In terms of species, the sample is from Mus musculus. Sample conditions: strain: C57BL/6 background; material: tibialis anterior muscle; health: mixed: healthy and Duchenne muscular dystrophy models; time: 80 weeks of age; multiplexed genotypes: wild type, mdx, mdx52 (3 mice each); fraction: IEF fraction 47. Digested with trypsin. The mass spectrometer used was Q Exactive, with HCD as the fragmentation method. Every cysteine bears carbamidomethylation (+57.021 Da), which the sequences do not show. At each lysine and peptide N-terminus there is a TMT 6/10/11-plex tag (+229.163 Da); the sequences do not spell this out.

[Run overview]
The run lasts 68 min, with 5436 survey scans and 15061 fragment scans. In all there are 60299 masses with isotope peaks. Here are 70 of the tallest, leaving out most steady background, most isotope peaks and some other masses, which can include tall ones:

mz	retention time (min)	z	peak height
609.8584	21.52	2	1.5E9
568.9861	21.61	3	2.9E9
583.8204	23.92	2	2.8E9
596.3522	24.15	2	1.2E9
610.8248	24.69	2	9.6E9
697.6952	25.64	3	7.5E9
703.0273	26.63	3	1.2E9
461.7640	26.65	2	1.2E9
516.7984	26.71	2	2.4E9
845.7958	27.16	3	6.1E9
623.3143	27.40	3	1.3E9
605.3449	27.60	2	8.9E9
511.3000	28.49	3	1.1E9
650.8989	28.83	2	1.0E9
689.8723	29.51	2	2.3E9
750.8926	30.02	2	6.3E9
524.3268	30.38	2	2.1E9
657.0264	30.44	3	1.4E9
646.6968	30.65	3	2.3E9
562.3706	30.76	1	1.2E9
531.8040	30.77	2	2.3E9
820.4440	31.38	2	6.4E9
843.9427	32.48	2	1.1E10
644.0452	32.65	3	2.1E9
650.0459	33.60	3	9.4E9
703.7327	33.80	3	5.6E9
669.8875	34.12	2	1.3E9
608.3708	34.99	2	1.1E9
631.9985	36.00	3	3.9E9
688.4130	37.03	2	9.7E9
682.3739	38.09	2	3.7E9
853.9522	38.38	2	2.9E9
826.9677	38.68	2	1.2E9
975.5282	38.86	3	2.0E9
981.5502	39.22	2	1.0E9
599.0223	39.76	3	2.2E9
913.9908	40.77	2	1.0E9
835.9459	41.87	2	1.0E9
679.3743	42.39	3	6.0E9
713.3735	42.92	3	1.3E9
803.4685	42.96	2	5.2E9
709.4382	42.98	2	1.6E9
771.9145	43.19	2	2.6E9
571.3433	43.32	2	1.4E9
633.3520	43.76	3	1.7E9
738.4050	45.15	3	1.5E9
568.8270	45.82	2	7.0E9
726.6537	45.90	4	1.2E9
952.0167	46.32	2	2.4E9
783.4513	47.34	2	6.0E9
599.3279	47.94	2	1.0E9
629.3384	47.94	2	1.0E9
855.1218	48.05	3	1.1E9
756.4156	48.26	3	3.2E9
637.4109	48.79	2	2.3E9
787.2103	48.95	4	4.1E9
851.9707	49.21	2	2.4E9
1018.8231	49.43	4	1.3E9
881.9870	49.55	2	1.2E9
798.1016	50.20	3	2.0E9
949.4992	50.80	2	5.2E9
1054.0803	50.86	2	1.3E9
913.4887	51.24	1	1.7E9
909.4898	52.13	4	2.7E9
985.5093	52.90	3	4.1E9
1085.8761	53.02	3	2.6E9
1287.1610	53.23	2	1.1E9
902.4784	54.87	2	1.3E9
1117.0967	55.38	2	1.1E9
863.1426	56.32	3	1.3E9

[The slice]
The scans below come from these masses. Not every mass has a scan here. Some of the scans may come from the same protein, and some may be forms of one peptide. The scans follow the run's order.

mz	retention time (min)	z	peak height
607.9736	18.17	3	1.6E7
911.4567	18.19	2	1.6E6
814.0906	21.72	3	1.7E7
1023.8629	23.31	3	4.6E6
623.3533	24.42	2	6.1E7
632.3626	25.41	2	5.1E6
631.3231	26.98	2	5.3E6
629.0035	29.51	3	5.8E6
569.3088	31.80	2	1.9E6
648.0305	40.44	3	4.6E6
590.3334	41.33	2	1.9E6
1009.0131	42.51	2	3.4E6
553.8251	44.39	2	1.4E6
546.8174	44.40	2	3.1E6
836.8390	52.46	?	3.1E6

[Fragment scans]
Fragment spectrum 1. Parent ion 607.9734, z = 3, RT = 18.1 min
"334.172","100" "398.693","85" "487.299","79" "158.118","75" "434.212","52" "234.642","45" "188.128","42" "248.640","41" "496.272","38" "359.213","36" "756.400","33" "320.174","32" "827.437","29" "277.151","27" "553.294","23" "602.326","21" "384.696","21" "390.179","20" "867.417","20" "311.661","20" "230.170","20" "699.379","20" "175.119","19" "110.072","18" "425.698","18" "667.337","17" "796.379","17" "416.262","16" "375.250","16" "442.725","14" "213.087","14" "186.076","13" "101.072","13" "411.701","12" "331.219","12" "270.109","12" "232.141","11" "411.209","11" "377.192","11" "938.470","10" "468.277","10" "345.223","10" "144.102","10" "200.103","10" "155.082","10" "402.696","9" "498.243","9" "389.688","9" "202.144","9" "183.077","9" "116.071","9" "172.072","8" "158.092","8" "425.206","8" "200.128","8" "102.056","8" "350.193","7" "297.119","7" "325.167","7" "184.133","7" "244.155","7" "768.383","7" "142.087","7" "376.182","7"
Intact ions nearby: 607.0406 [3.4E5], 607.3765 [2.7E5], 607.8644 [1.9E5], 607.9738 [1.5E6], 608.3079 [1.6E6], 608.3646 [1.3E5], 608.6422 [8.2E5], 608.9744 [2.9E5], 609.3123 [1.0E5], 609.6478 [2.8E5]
Hits: {"EHGNEAQAGPDAALGR": "99%"}
Protein: 3'(2'),5'-bisphosphate nucleotidase 1 (Bpnt1, A0A1B0GRV0)
What each peak is: 101.072: Q immonium, 102.056: E immonium, 110.072: H immonium, 155.082: int. GP, 158.092: y1-NH3, 172.072: int. GN, 175.119: y1, 200.103: int. AQ, 213.087: int. PD, 230.170: cleaved tag, 232.141: y2, 244.155: y5²⁺, 248.640: b2²⁺, 270.109: int. GPD, 277.151: b3²⁺, 325.167: b4-H2O²⁺, 331.219: a1, 334.172: b4²⁺, 345.223: y3, 350.193: y7²⁺, 359.213: b1, 389.688: b5-H2O²⁺, 390.179: b5-NH3²⁺, 398.693: b5²⁺, 416.262: y4, 425.206: b6-H2O²⁺, 425.698: b6-NH3²⁺, 434.212: b6²⁺, 468.277: a2, 487.299: y5, 496.272: b2, 498.243: b7²⁺, 553.294: b3, 602.326: y6, 667.337: b4, 699.379: y7, 756.400: y8, 768.383: a5, 796.379: b5, 827.437: y9, 867.417: b6, 938.470: y10-NH3

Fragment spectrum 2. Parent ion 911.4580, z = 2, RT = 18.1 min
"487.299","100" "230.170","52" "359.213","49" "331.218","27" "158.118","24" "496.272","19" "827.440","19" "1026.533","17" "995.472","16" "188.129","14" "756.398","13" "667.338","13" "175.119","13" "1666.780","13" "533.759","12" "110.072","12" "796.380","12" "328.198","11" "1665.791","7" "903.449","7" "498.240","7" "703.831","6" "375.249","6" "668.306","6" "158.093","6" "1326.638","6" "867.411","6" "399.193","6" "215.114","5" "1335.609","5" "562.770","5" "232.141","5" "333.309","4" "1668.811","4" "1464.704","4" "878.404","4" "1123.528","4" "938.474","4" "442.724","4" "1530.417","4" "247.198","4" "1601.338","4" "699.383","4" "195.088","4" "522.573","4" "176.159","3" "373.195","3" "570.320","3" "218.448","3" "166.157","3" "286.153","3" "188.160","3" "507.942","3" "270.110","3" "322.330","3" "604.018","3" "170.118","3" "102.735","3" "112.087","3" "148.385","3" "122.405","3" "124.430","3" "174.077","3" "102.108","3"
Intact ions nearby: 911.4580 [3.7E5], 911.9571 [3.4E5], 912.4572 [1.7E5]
Same neutral mass as scan 1, in a different charge state and at about the same time. Recurring here: that scan's b5, b6, y1, y2, y5, y7, y8 and y9.
Hits: {"EHGNEAQAGPDAALGR": "99%"}
Protein: 3'(2'),5'-bisphosphate nucleotidase 1 (Bpnt1, A0A1B0GRV0)
What each peak is: 110.072: H immonium, 112.087: R-NH3 immonium, 158.093: y1-NH3, 175.119: y1, 195.088: int. HG, 215.114: y2-NH3, 230.170: cleaved tag, 232.141: y2, 270.110: int. GPD, 328.198: y3-NH3, 331.218: a1, 359.213: b1, 487.299: y5, 496.272: b2, 533.759: b8²⁺, 667.338: b4, 668.306: b11²⁺, 699.383: y7, 703.831: b12²⁺, 756.398: y8, 796.380: b5, 827.440: y9, 867.411: b6, 938.474: y10-NH3, 995.472: b7, 1026.533: y11, 1123.528: b9, 1326.638: y14, 1335.609: b11

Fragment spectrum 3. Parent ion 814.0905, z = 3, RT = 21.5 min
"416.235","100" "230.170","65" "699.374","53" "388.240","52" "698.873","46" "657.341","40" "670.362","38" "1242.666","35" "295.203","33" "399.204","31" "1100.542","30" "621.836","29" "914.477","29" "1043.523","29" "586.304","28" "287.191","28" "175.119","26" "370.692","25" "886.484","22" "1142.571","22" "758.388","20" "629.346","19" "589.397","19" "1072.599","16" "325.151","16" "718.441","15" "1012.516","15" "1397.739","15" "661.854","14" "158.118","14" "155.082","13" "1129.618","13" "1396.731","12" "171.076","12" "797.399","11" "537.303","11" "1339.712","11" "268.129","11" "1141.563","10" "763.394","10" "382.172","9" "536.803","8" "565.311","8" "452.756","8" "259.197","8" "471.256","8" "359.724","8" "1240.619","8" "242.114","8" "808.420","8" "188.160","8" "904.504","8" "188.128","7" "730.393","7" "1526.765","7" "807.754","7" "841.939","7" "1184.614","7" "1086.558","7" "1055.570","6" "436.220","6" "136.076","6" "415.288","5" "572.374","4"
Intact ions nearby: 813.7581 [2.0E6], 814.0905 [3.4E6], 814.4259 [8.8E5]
Hits: no reliable match

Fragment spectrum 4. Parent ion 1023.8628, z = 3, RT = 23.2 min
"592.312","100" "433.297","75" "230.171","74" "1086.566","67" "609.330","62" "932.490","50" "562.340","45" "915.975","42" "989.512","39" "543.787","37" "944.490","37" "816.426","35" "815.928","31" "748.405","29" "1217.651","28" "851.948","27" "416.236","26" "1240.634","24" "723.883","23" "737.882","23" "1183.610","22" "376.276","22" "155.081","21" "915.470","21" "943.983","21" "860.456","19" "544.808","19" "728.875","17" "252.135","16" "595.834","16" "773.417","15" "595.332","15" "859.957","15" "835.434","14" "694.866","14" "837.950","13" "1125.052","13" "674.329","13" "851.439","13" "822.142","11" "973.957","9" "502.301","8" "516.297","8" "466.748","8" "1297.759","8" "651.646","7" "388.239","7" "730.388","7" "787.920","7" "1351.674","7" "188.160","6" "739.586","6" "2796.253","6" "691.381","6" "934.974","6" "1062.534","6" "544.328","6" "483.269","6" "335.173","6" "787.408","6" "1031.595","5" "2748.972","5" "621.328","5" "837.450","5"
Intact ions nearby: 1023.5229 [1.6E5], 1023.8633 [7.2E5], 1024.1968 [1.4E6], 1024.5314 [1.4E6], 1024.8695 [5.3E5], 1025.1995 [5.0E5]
Hits: {"GESGNKGEP(ox)GSVGAQGPPGPSGEEGK": "70%"}
Protein: Collagen alpha-2(I) chain (Col1a2, Q01149), if the peptide is right
What each peak is: 155.081: int. GP, 230.171: cleaved tag, 252.135: int. GPP, 376.276: y1, 388.239: a2, 416.236: b2, 433.297: y2, 466.748: y7²⁺, 516.297: b6²⁺, 543.787: y9²⁺, 544.328: y3-H2O, 544.808: b7²⁺, 562.340: y3, 592.312: y10²⁺, 609.330: b8²⁺, 674.329: b5, 691.381: y4, 728.875: b11-H2O²⁺, 730.388: y5-H2O, 737.882: b11²⁺, 748.405: y5, 787.408: b12²⁺, 815.928: b13²⁺, 816.426: b13²⁺ isotope, 835.434: y6, 851.439: b14²⁺, 915.470: b15²⁺, 915.975: b15²⁺ isotope, 932.490: y7, 934.974: b16-H2O²⁺, 943.983: b16²⁺, 944.490: b16²⁺ isotope, 989.512: y8, 1031.595: b6, 1086.566: y9, 1183.610: y10, 1217.651: b8, 1240.634: y11, 1351.674: y12-NH3

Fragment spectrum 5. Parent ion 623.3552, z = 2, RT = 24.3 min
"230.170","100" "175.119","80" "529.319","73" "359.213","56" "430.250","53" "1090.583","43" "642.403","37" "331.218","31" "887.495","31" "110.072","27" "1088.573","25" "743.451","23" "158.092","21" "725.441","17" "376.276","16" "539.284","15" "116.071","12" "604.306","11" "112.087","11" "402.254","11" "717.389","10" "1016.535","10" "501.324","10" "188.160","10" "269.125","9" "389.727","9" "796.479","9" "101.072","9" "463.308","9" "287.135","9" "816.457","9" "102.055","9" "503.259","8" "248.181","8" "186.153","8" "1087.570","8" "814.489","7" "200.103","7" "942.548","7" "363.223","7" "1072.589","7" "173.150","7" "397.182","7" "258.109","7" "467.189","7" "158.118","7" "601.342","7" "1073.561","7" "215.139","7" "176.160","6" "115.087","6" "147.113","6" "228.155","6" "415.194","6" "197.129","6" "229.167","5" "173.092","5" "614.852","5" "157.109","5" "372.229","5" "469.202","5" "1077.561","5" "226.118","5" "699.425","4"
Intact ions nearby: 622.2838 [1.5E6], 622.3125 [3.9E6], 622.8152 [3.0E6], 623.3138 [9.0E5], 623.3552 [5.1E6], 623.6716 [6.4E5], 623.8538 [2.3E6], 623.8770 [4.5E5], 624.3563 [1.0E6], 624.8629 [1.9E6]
Hits: {"EAVITAQER": "99%"}
Protein: Fructose-1,6-bisphosphatase isozyme 2 (Fbp2, P70695)
What each peak is: 101.072: Q immonium, 102.055: E immonium, 112.087: R-NH3 immonium, 157.109: y1-H2O, 158.092: y1-NH3, 173.092: int. TA, 175.119: y1, 197.129: int. IT-H2O, 200.103: int. AQ, 215.139: int. IT, 230.170: cleaved tag, 258.109: int. QE, 287.135: y2-NH3, 331.218: a1, 359.213: b1, 402.254: a2, 415.194: y3-NH3, 430.250: b2, 501.324: a3, 503.259: y4, 529.319: b3, 604.306: y5, 642.403: b4, 717.389: y6, 725.441: b5-H2O, 743.451: b5, 796.479: b6-H2O, 814.489: b6, 816.457: y7, 887.495: y8, 942.548: b7

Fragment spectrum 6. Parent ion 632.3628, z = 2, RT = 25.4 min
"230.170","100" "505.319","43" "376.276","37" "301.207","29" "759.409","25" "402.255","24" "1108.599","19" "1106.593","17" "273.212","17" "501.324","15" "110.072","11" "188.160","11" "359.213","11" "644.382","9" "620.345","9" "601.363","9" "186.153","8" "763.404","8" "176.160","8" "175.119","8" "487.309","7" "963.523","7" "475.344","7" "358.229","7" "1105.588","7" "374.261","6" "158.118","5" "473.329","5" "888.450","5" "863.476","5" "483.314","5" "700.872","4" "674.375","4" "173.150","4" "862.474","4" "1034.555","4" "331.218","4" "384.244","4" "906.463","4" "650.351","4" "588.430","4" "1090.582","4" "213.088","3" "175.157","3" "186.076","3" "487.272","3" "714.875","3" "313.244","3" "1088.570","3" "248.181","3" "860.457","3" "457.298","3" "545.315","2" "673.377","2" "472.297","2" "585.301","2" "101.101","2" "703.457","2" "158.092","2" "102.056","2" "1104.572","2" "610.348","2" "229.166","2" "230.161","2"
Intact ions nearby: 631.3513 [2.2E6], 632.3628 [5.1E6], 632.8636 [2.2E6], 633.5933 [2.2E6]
Hits: {"ATVE(me)DEK": "90%"}
Protein: Heat shock cognate 71 kDa protein (Hspa8, P63017)
What each peak is: 102.056: E immonium, 230.170: cleaved tag, 273.212: a1, 301.207: b1, 374.261: a2, 376.276: y1, 384.244: b2-H2O, 402.255: b2, 473.329: a3, 483.314: b3-H2O, 487.309: y2-H2O, 501.324: b3, 505.319: y2, 620.345: y3, 644.382: b4, 759.409: b5, 763.404: y4, 860.457: a6, 862.474: y5, 863.476: y5 isotope, 888.450: b6, 963.523: y6

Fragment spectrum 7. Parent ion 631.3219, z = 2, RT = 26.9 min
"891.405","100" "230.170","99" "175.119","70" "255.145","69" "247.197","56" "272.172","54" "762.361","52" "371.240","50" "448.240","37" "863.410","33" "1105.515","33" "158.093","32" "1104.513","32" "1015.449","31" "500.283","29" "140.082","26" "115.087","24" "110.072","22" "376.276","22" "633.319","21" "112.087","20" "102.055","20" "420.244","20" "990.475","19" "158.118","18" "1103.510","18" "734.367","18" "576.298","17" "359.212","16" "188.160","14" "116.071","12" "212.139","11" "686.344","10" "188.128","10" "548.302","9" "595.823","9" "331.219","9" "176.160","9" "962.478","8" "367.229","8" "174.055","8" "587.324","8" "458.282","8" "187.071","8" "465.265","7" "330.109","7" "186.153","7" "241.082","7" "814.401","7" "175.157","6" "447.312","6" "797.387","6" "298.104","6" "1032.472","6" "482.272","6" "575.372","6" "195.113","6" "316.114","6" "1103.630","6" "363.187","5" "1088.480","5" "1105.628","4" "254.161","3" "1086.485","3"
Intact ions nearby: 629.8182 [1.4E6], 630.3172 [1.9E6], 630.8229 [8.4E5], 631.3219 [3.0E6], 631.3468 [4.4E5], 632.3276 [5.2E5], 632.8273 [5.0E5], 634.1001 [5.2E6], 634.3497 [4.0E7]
Hits: {"W(diox)QGEEVPR": "90%"}
Protein: LIM domain and actin-binding protein 1 (Lima1, Q9ERG0)
What each peak is: 102.055: E immonium, 112.087: R-NH3 immonium, 158.093: y1-NH3, 175.119: y1, 187.071: int. GE, 230.170: cleaved tag, 254.161: y2-H2O, 255.145: y2-NH3, 272.172: y2, 298.104: int. GEE-H2O, 316.114: int. GEE, 371.240: y3, 420.244: a1, 448.240: b1, 482.272: y4-H2O, 500.283: y4, 548.302: a2, 576.298: b2, 633.319: b3, 686.344: y6, 734.367: a4, 762.361: b4, 814.401: y7, 863.410: a5, 891.405: b5, 962.478: a6, 990.475: b6

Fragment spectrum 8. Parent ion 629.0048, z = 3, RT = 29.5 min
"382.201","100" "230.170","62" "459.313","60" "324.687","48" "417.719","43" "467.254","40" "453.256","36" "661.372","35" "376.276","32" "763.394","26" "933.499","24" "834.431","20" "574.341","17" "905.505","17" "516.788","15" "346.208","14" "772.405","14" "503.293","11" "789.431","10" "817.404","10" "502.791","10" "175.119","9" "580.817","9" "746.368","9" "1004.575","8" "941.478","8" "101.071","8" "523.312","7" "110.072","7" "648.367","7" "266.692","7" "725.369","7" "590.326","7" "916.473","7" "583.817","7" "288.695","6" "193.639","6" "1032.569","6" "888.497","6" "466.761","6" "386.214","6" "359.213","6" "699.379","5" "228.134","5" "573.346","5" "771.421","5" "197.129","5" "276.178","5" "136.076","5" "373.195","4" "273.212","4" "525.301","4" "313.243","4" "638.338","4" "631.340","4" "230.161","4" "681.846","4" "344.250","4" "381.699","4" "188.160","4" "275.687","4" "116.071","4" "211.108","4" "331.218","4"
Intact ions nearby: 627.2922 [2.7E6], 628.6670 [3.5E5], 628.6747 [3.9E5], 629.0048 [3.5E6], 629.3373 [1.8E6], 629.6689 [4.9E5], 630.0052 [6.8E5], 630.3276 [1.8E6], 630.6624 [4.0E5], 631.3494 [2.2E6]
Hits: {"RFDDAVVQSDM(ox)K": "99%"}
Protein: Heat shock cognate 71 kDa protein (Hspa8, P63017)
What each peak is: 101.071: Q immonium, 193.639: b1²⁺, 228.134: int. VQ, 230.170: cleaved tag, 324.687: b3²⁺, 373.195: b4-H2O²⁺, 376.276: y1, 382.201: b4²⁺, 417.719: b5²⁺, 459.313: y2-CH4SO, 467.254: b6²⁺, 516.788: b7²⁺, 523.312: y2, 574.341: y3-CH4SO, 580.817: b8²⁺, 631.340: b3-NH3, 638.338: y3, 648.367: b3, 661.372: y4-CH4SO, 681.846: b10²⁺, 725.369: y4, 746.368: b4-NH3, 763.394: b4, 789.431: y5-CH4SO, 817.404: b5-NH3, 834.431: b5, 888.497: y6-CH4SO, 905.505: a6, 916.473: b6-NH3, 933.499: b6, 1004.575: a7, 1032.569: b7

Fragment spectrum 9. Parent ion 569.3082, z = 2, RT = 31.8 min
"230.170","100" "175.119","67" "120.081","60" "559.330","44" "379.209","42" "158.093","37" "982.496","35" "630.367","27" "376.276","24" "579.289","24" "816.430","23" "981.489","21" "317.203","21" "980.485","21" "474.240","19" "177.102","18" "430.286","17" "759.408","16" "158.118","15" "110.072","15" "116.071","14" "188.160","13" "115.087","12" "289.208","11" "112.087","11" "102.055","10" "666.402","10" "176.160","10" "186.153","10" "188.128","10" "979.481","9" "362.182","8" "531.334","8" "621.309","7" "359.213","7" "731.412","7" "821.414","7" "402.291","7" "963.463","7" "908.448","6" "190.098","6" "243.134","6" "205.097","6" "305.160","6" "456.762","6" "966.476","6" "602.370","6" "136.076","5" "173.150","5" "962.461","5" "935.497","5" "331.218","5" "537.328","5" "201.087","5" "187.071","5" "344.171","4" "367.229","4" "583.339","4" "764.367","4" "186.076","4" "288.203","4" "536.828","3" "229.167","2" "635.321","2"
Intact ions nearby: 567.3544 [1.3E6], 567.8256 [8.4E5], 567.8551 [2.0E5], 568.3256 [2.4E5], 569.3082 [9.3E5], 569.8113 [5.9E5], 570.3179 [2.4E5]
Hits: {"SLEAEGFR": "99%"}
Protein: Cysteine desulfurase (Nfs1, Q9Z1J3)
What each peak is: 102.055: E immonium, 112.087: R-NH3 immonium, 120.081: F immonium, 158.093: y1-NH3, 175.119: y1, 177.102: int. GF-CO, 187.071: int. EG, 201.087: int. EA, 205.097: int. GF, 230.170: cleaved tag, 243.134: int. LE, 289.208: a1, 305.160: y2-NH3, 317.203: b1, 362.182: y3-NH3, 379.209: y3, 402.291: a2, 430.286: b2, 531.334: a3, 559.330: b3, 579.289: y5, 602.370: a4, 630.367: b4, 731.412: a5, 759.408: b5, 816.430: b6, 821.414: y7

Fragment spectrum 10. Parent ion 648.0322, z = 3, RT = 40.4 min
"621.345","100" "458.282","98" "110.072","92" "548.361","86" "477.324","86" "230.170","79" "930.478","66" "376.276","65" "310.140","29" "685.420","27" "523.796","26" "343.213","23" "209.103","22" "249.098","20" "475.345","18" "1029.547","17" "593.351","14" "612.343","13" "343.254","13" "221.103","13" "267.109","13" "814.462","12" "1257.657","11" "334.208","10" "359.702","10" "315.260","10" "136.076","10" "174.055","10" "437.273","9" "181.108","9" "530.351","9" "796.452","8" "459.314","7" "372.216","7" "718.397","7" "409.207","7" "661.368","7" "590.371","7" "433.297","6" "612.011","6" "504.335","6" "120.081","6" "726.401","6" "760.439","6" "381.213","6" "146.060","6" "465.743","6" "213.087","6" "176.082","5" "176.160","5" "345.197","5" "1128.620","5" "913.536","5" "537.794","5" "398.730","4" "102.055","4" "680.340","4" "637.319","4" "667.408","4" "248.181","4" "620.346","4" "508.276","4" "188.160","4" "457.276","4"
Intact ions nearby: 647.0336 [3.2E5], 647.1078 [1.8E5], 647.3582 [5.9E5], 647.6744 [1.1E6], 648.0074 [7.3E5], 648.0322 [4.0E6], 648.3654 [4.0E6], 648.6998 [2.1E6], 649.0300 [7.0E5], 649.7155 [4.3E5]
Hits: {"IDYPPDVVEHATK": "90%"}
Protein: Inter-alpha-trypsin inhibitor heavy chain H5 (Itih5, Q8BJD1)
What each peak is: 102.055: E immonium, 110.072: H immonium, 136.076: Y immonium, 181.108: int. HA-CO, 209.103: int. HA, 213.087: int. PD, 230.170: cleaved tag, 249.098: int. EH-H2O, 267.109: int. EH, 310.140: int. PPD, 315.260: a1, 334.208: y4-H2O²⁺, 343.213: y4²⁺, 343.254: b1, 376.276: y1, 398.730: y5-H2O²⁺, 409.207: int. PPDV, 458.282: b2, 459.314: y2-H2O, 477.324: y2, 508.276: int. PPDVV, 530.351: y3-H2O, 548.361: y3, 593.351: a3, 621.345: b3, 637.319: int. PPDVVE, 661.368: y10²⁺, 667.408: y4-H2O, 685.420: y4, 718.397: b4, 796.452: y5-H2O, 814.462: y5, 913.536: y6, 930.478: b6, 1029.547: b7, 1128.620: b8, 1257.657: b9

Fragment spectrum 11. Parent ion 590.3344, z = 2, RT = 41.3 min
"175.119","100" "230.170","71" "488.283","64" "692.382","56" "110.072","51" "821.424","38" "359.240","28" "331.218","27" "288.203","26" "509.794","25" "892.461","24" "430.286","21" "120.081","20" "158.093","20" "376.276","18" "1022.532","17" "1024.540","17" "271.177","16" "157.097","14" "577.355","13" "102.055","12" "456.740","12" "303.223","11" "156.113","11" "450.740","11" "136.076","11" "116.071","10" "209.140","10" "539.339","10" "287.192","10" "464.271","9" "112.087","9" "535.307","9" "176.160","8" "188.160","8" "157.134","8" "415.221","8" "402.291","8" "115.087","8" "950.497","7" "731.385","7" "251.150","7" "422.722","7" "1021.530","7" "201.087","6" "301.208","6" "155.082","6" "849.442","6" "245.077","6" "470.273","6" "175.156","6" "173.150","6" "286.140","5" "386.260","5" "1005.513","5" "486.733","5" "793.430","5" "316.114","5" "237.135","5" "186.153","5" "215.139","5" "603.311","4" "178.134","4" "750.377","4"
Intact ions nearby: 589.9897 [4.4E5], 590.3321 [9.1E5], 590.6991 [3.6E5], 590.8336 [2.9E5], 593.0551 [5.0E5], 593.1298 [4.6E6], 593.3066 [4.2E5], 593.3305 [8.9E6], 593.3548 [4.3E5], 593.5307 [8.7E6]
Hits: {"TVFDEAIR": "99%"}
Protein: Ras-related C3 botulinum toxin substrate 1 (Rac1, P63001) (or a close relative)
What each peak is: 102.055: E immonium, 112.087: R-NH3 immonium, 120.081: F immonium, 158.093: y1-NH3, 175.119: y1, 201.087: int. EA, 230.170: cleaved tag, 245.077: int. DE, 271.177: y2-NH3, 288.203: y2, 303.223: a1, 316.114: int. DEA, 331.218: b1, 359.240: y3, 402.291: a2, 430.286: b2, 470.273: y4-H2O, 488.283: y4, 577.355: b3, 603.311: y5, 692.382: b4, 750.377: y6, 793.430: a5, 821.424: b5, 849.442: y7, 892.461: b6

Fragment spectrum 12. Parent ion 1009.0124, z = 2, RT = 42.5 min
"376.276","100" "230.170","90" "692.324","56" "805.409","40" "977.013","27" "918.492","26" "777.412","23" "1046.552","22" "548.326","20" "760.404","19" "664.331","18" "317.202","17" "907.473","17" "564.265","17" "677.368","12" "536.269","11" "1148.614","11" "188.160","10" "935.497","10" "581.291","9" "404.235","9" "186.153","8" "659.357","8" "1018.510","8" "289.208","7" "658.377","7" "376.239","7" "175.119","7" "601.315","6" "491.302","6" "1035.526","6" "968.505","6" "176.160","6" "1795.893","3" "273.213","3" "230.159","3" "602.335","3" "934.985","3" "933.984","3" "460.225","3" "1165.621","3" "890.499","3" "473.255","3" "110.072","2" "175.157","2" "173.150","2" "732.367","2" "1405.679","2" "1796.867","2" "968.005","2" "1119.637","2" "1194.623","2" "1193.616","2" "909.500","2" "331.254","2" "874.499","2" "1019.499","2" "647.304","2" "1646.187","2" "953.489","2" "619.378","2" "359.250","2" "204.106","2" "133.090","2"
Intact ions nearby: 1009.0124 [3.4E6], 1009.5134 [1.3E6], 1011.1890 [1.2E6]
Hits: {"SSCQIIQFM(ox)EGDK": "99%"}
Protein: DDB1- and CUL4-associated factor 8 (Dcaf8, Q8N7N5)
What each peak is: 230.170: cleaved tag, 289.208: a1, 317.202: b1, 359.250: y1-NH3, 376.239: a2, 376.276: y1, 404.235: b2, 491.302: y2, 536.269: a3, 548.326: y3, 564.265: b3, 659.357: y4-H2O, 664.331: a4, 677.368: y4, 692.324: b4, 760.404: y5-CH4SO, 777.412: a5, 805.409: b5, 890.499: a6, 907.473: y6-CH4SO, 918.492: b6, 977.013: precursor-CH4SO²⁺, 1035.526: y7-CH4SO, 1046.552: b7, 1148.614: y8-CH4SO, 1165.621: a8, 1193.616: b8, 1194.623: b8 isotope

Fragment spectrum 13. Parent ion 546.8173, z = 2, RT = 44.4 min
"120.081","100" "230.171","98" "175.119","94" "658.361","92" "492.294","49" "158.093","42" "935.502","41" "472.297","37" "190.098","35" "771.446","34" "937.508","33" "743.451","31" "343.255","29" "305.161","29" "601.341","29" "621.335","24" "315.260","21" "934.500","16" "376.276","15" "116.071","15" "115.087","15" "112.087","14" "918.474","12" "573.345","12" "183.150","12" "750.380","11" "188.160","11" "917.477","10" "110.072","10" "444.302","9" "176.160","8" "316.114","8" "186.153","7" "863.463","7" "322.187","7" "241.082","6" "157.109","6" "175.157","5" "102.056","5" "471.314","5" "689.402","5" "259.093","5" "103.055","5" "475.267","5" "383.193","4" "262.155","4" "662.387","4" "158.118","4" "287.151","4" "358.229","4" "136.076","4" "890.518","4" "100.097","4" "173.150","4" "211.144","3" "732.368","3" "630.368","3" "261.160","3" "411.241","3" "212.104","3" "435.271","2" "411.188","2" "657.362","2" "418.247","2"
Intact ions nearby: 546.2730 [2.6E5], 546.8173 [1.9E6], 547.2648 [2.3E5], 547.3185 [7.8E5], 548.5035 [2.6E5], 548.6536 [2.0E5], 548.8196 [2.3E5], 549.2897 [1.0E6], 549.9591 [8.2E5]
Hits: {"LEEGLFR": "99%"}
Protein: Insulin-like growth factor-binding protein complex acid labile subunit (Igfals, P70389)
What each peak is: 102.056: E immonium, 112.087: R-NH3 immonium, 120.081: F immonium, 157.109: y1-H2O, 158.093: y1-NH3, 175.119: y1, 230.171: cleaved tag, 241.082: int. EE-H2O, 259.093: int. EE, 261.160: int. LF, 305.161: y2-NH3, 315.260: a1, 316.114: int. EEG, 322.187: y2, 343.255: b1, 418.247: y3-NH3, 435.271: y3, 444.302: a2, 472.297: b2, 475.267: y4-NH3, 492.294: y4, 573.345: a3, 601.341: b3, 621.335: y5, 630.368: a4, 658.361: b4, 732.368: y6-H2O, 743.451: a5, 750.380: y6, 771.446: b5

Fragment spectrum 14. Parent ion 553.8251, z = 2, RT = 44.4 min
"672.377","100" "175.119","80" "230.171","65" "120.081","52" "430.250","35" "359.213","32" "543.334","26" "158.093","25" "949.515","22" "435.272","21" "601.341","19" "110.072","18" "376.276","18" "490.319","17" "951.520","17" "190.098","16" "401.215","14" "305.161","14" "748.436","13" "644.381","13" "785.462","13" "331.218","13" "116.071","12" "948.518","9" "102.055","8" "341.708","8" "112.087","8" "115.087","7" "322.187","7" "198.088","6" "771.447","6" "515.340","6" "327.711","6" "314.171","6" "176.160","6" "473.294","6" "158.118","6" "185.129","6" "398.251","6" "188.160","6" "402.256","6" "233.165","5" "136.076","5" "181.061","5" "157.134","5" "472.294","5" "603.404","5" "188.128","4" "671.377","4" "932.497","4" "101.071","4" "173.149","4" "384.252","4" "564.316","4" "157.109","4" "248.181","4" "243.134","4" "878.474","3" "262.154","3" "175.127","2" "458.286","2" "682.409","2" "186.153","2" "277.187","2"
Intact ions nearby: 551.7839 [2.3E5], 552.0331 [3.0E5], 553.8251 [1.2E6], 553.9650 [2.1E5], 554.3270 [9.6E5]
Hits: {"EAIEIFR": "98%"}
Protein: Guanylate-binding protein 5 (Gbp5, Q8CFB4)
What each peak is: 102.055: E immonium, 112.087: R-NH3 immonium, 120.081: F immonium, 157.109: y1-H2O, 157.134: int. AI-CO, 158.093: y1-NH3, 175.119: y1, 185.129: int. AI, 230.171: cleaved tag, 243.134: int. IE, 305.161: y2-NH3, 314.171: int. AIE, 322.187: y2, 331.218: a1, 359.213: b1, 402.256: a2, 430.250: b2, 435.272: y3, 515.340: a3, 543.334: b3, 564.316: y4, 644.381: a4, 672.377: b4, 748.436: y6, 785.462: b5

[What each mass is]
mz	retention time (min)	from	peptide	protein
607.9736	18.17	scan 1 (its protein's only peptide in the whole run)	EHGNEAQAGPDAALGR	Bpnt1 (rests on one peptide)
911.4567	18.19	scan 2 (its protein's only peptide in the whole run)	EHGNEAQAGPDAALGR	Bpnt1 (rests on one peptide)
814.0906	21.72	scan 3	unassigned	-
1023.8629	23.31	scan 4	GESGNKGEP(ox)GSVGAQGPPGPSGEEGK (uncertain)	Col1a2, if the peptide is right
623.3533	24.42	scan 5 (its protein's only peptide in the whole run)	EAVITAQER	Fbp2 (rests on one peptide)
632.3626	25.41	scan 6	ATVE(me)DEK	Hspa8
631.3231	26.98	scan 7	W(diox)QGEEVPR	Lima1
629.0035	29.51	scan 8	RFDDAVVQSDM(ox)K	Hspa8
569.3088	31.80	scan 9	SLEAEGFR	Nfs1
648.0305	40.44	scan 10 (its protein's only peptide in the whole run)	IDYPPDVVEHATK	Itih5 (rests on one peptide)
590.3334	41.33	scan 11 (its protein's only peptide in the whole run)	TVFDEAIR	Rac1 (or a close relative) (rests on one peptide)
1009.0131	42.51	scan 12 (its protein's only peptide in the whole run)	SSCQIIQFM(ox)EGDK	Dcaf8 (rests on one peptide)
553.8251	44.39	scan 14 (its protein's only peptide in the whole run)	EAIEIFR	Gbp5 (rests on one peptide)
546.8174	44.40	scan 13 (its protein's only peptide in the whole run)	LEEGLFR	Igfals (rests on one peptide)
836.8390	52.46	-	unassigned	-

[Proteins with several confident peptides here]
- Scans 6 and 8: 2 peptides of Heat shock cognate 71 kDa protein (Hspa8, P63017). These scans cover residues 77-88 and 551-557 of its 646 residues.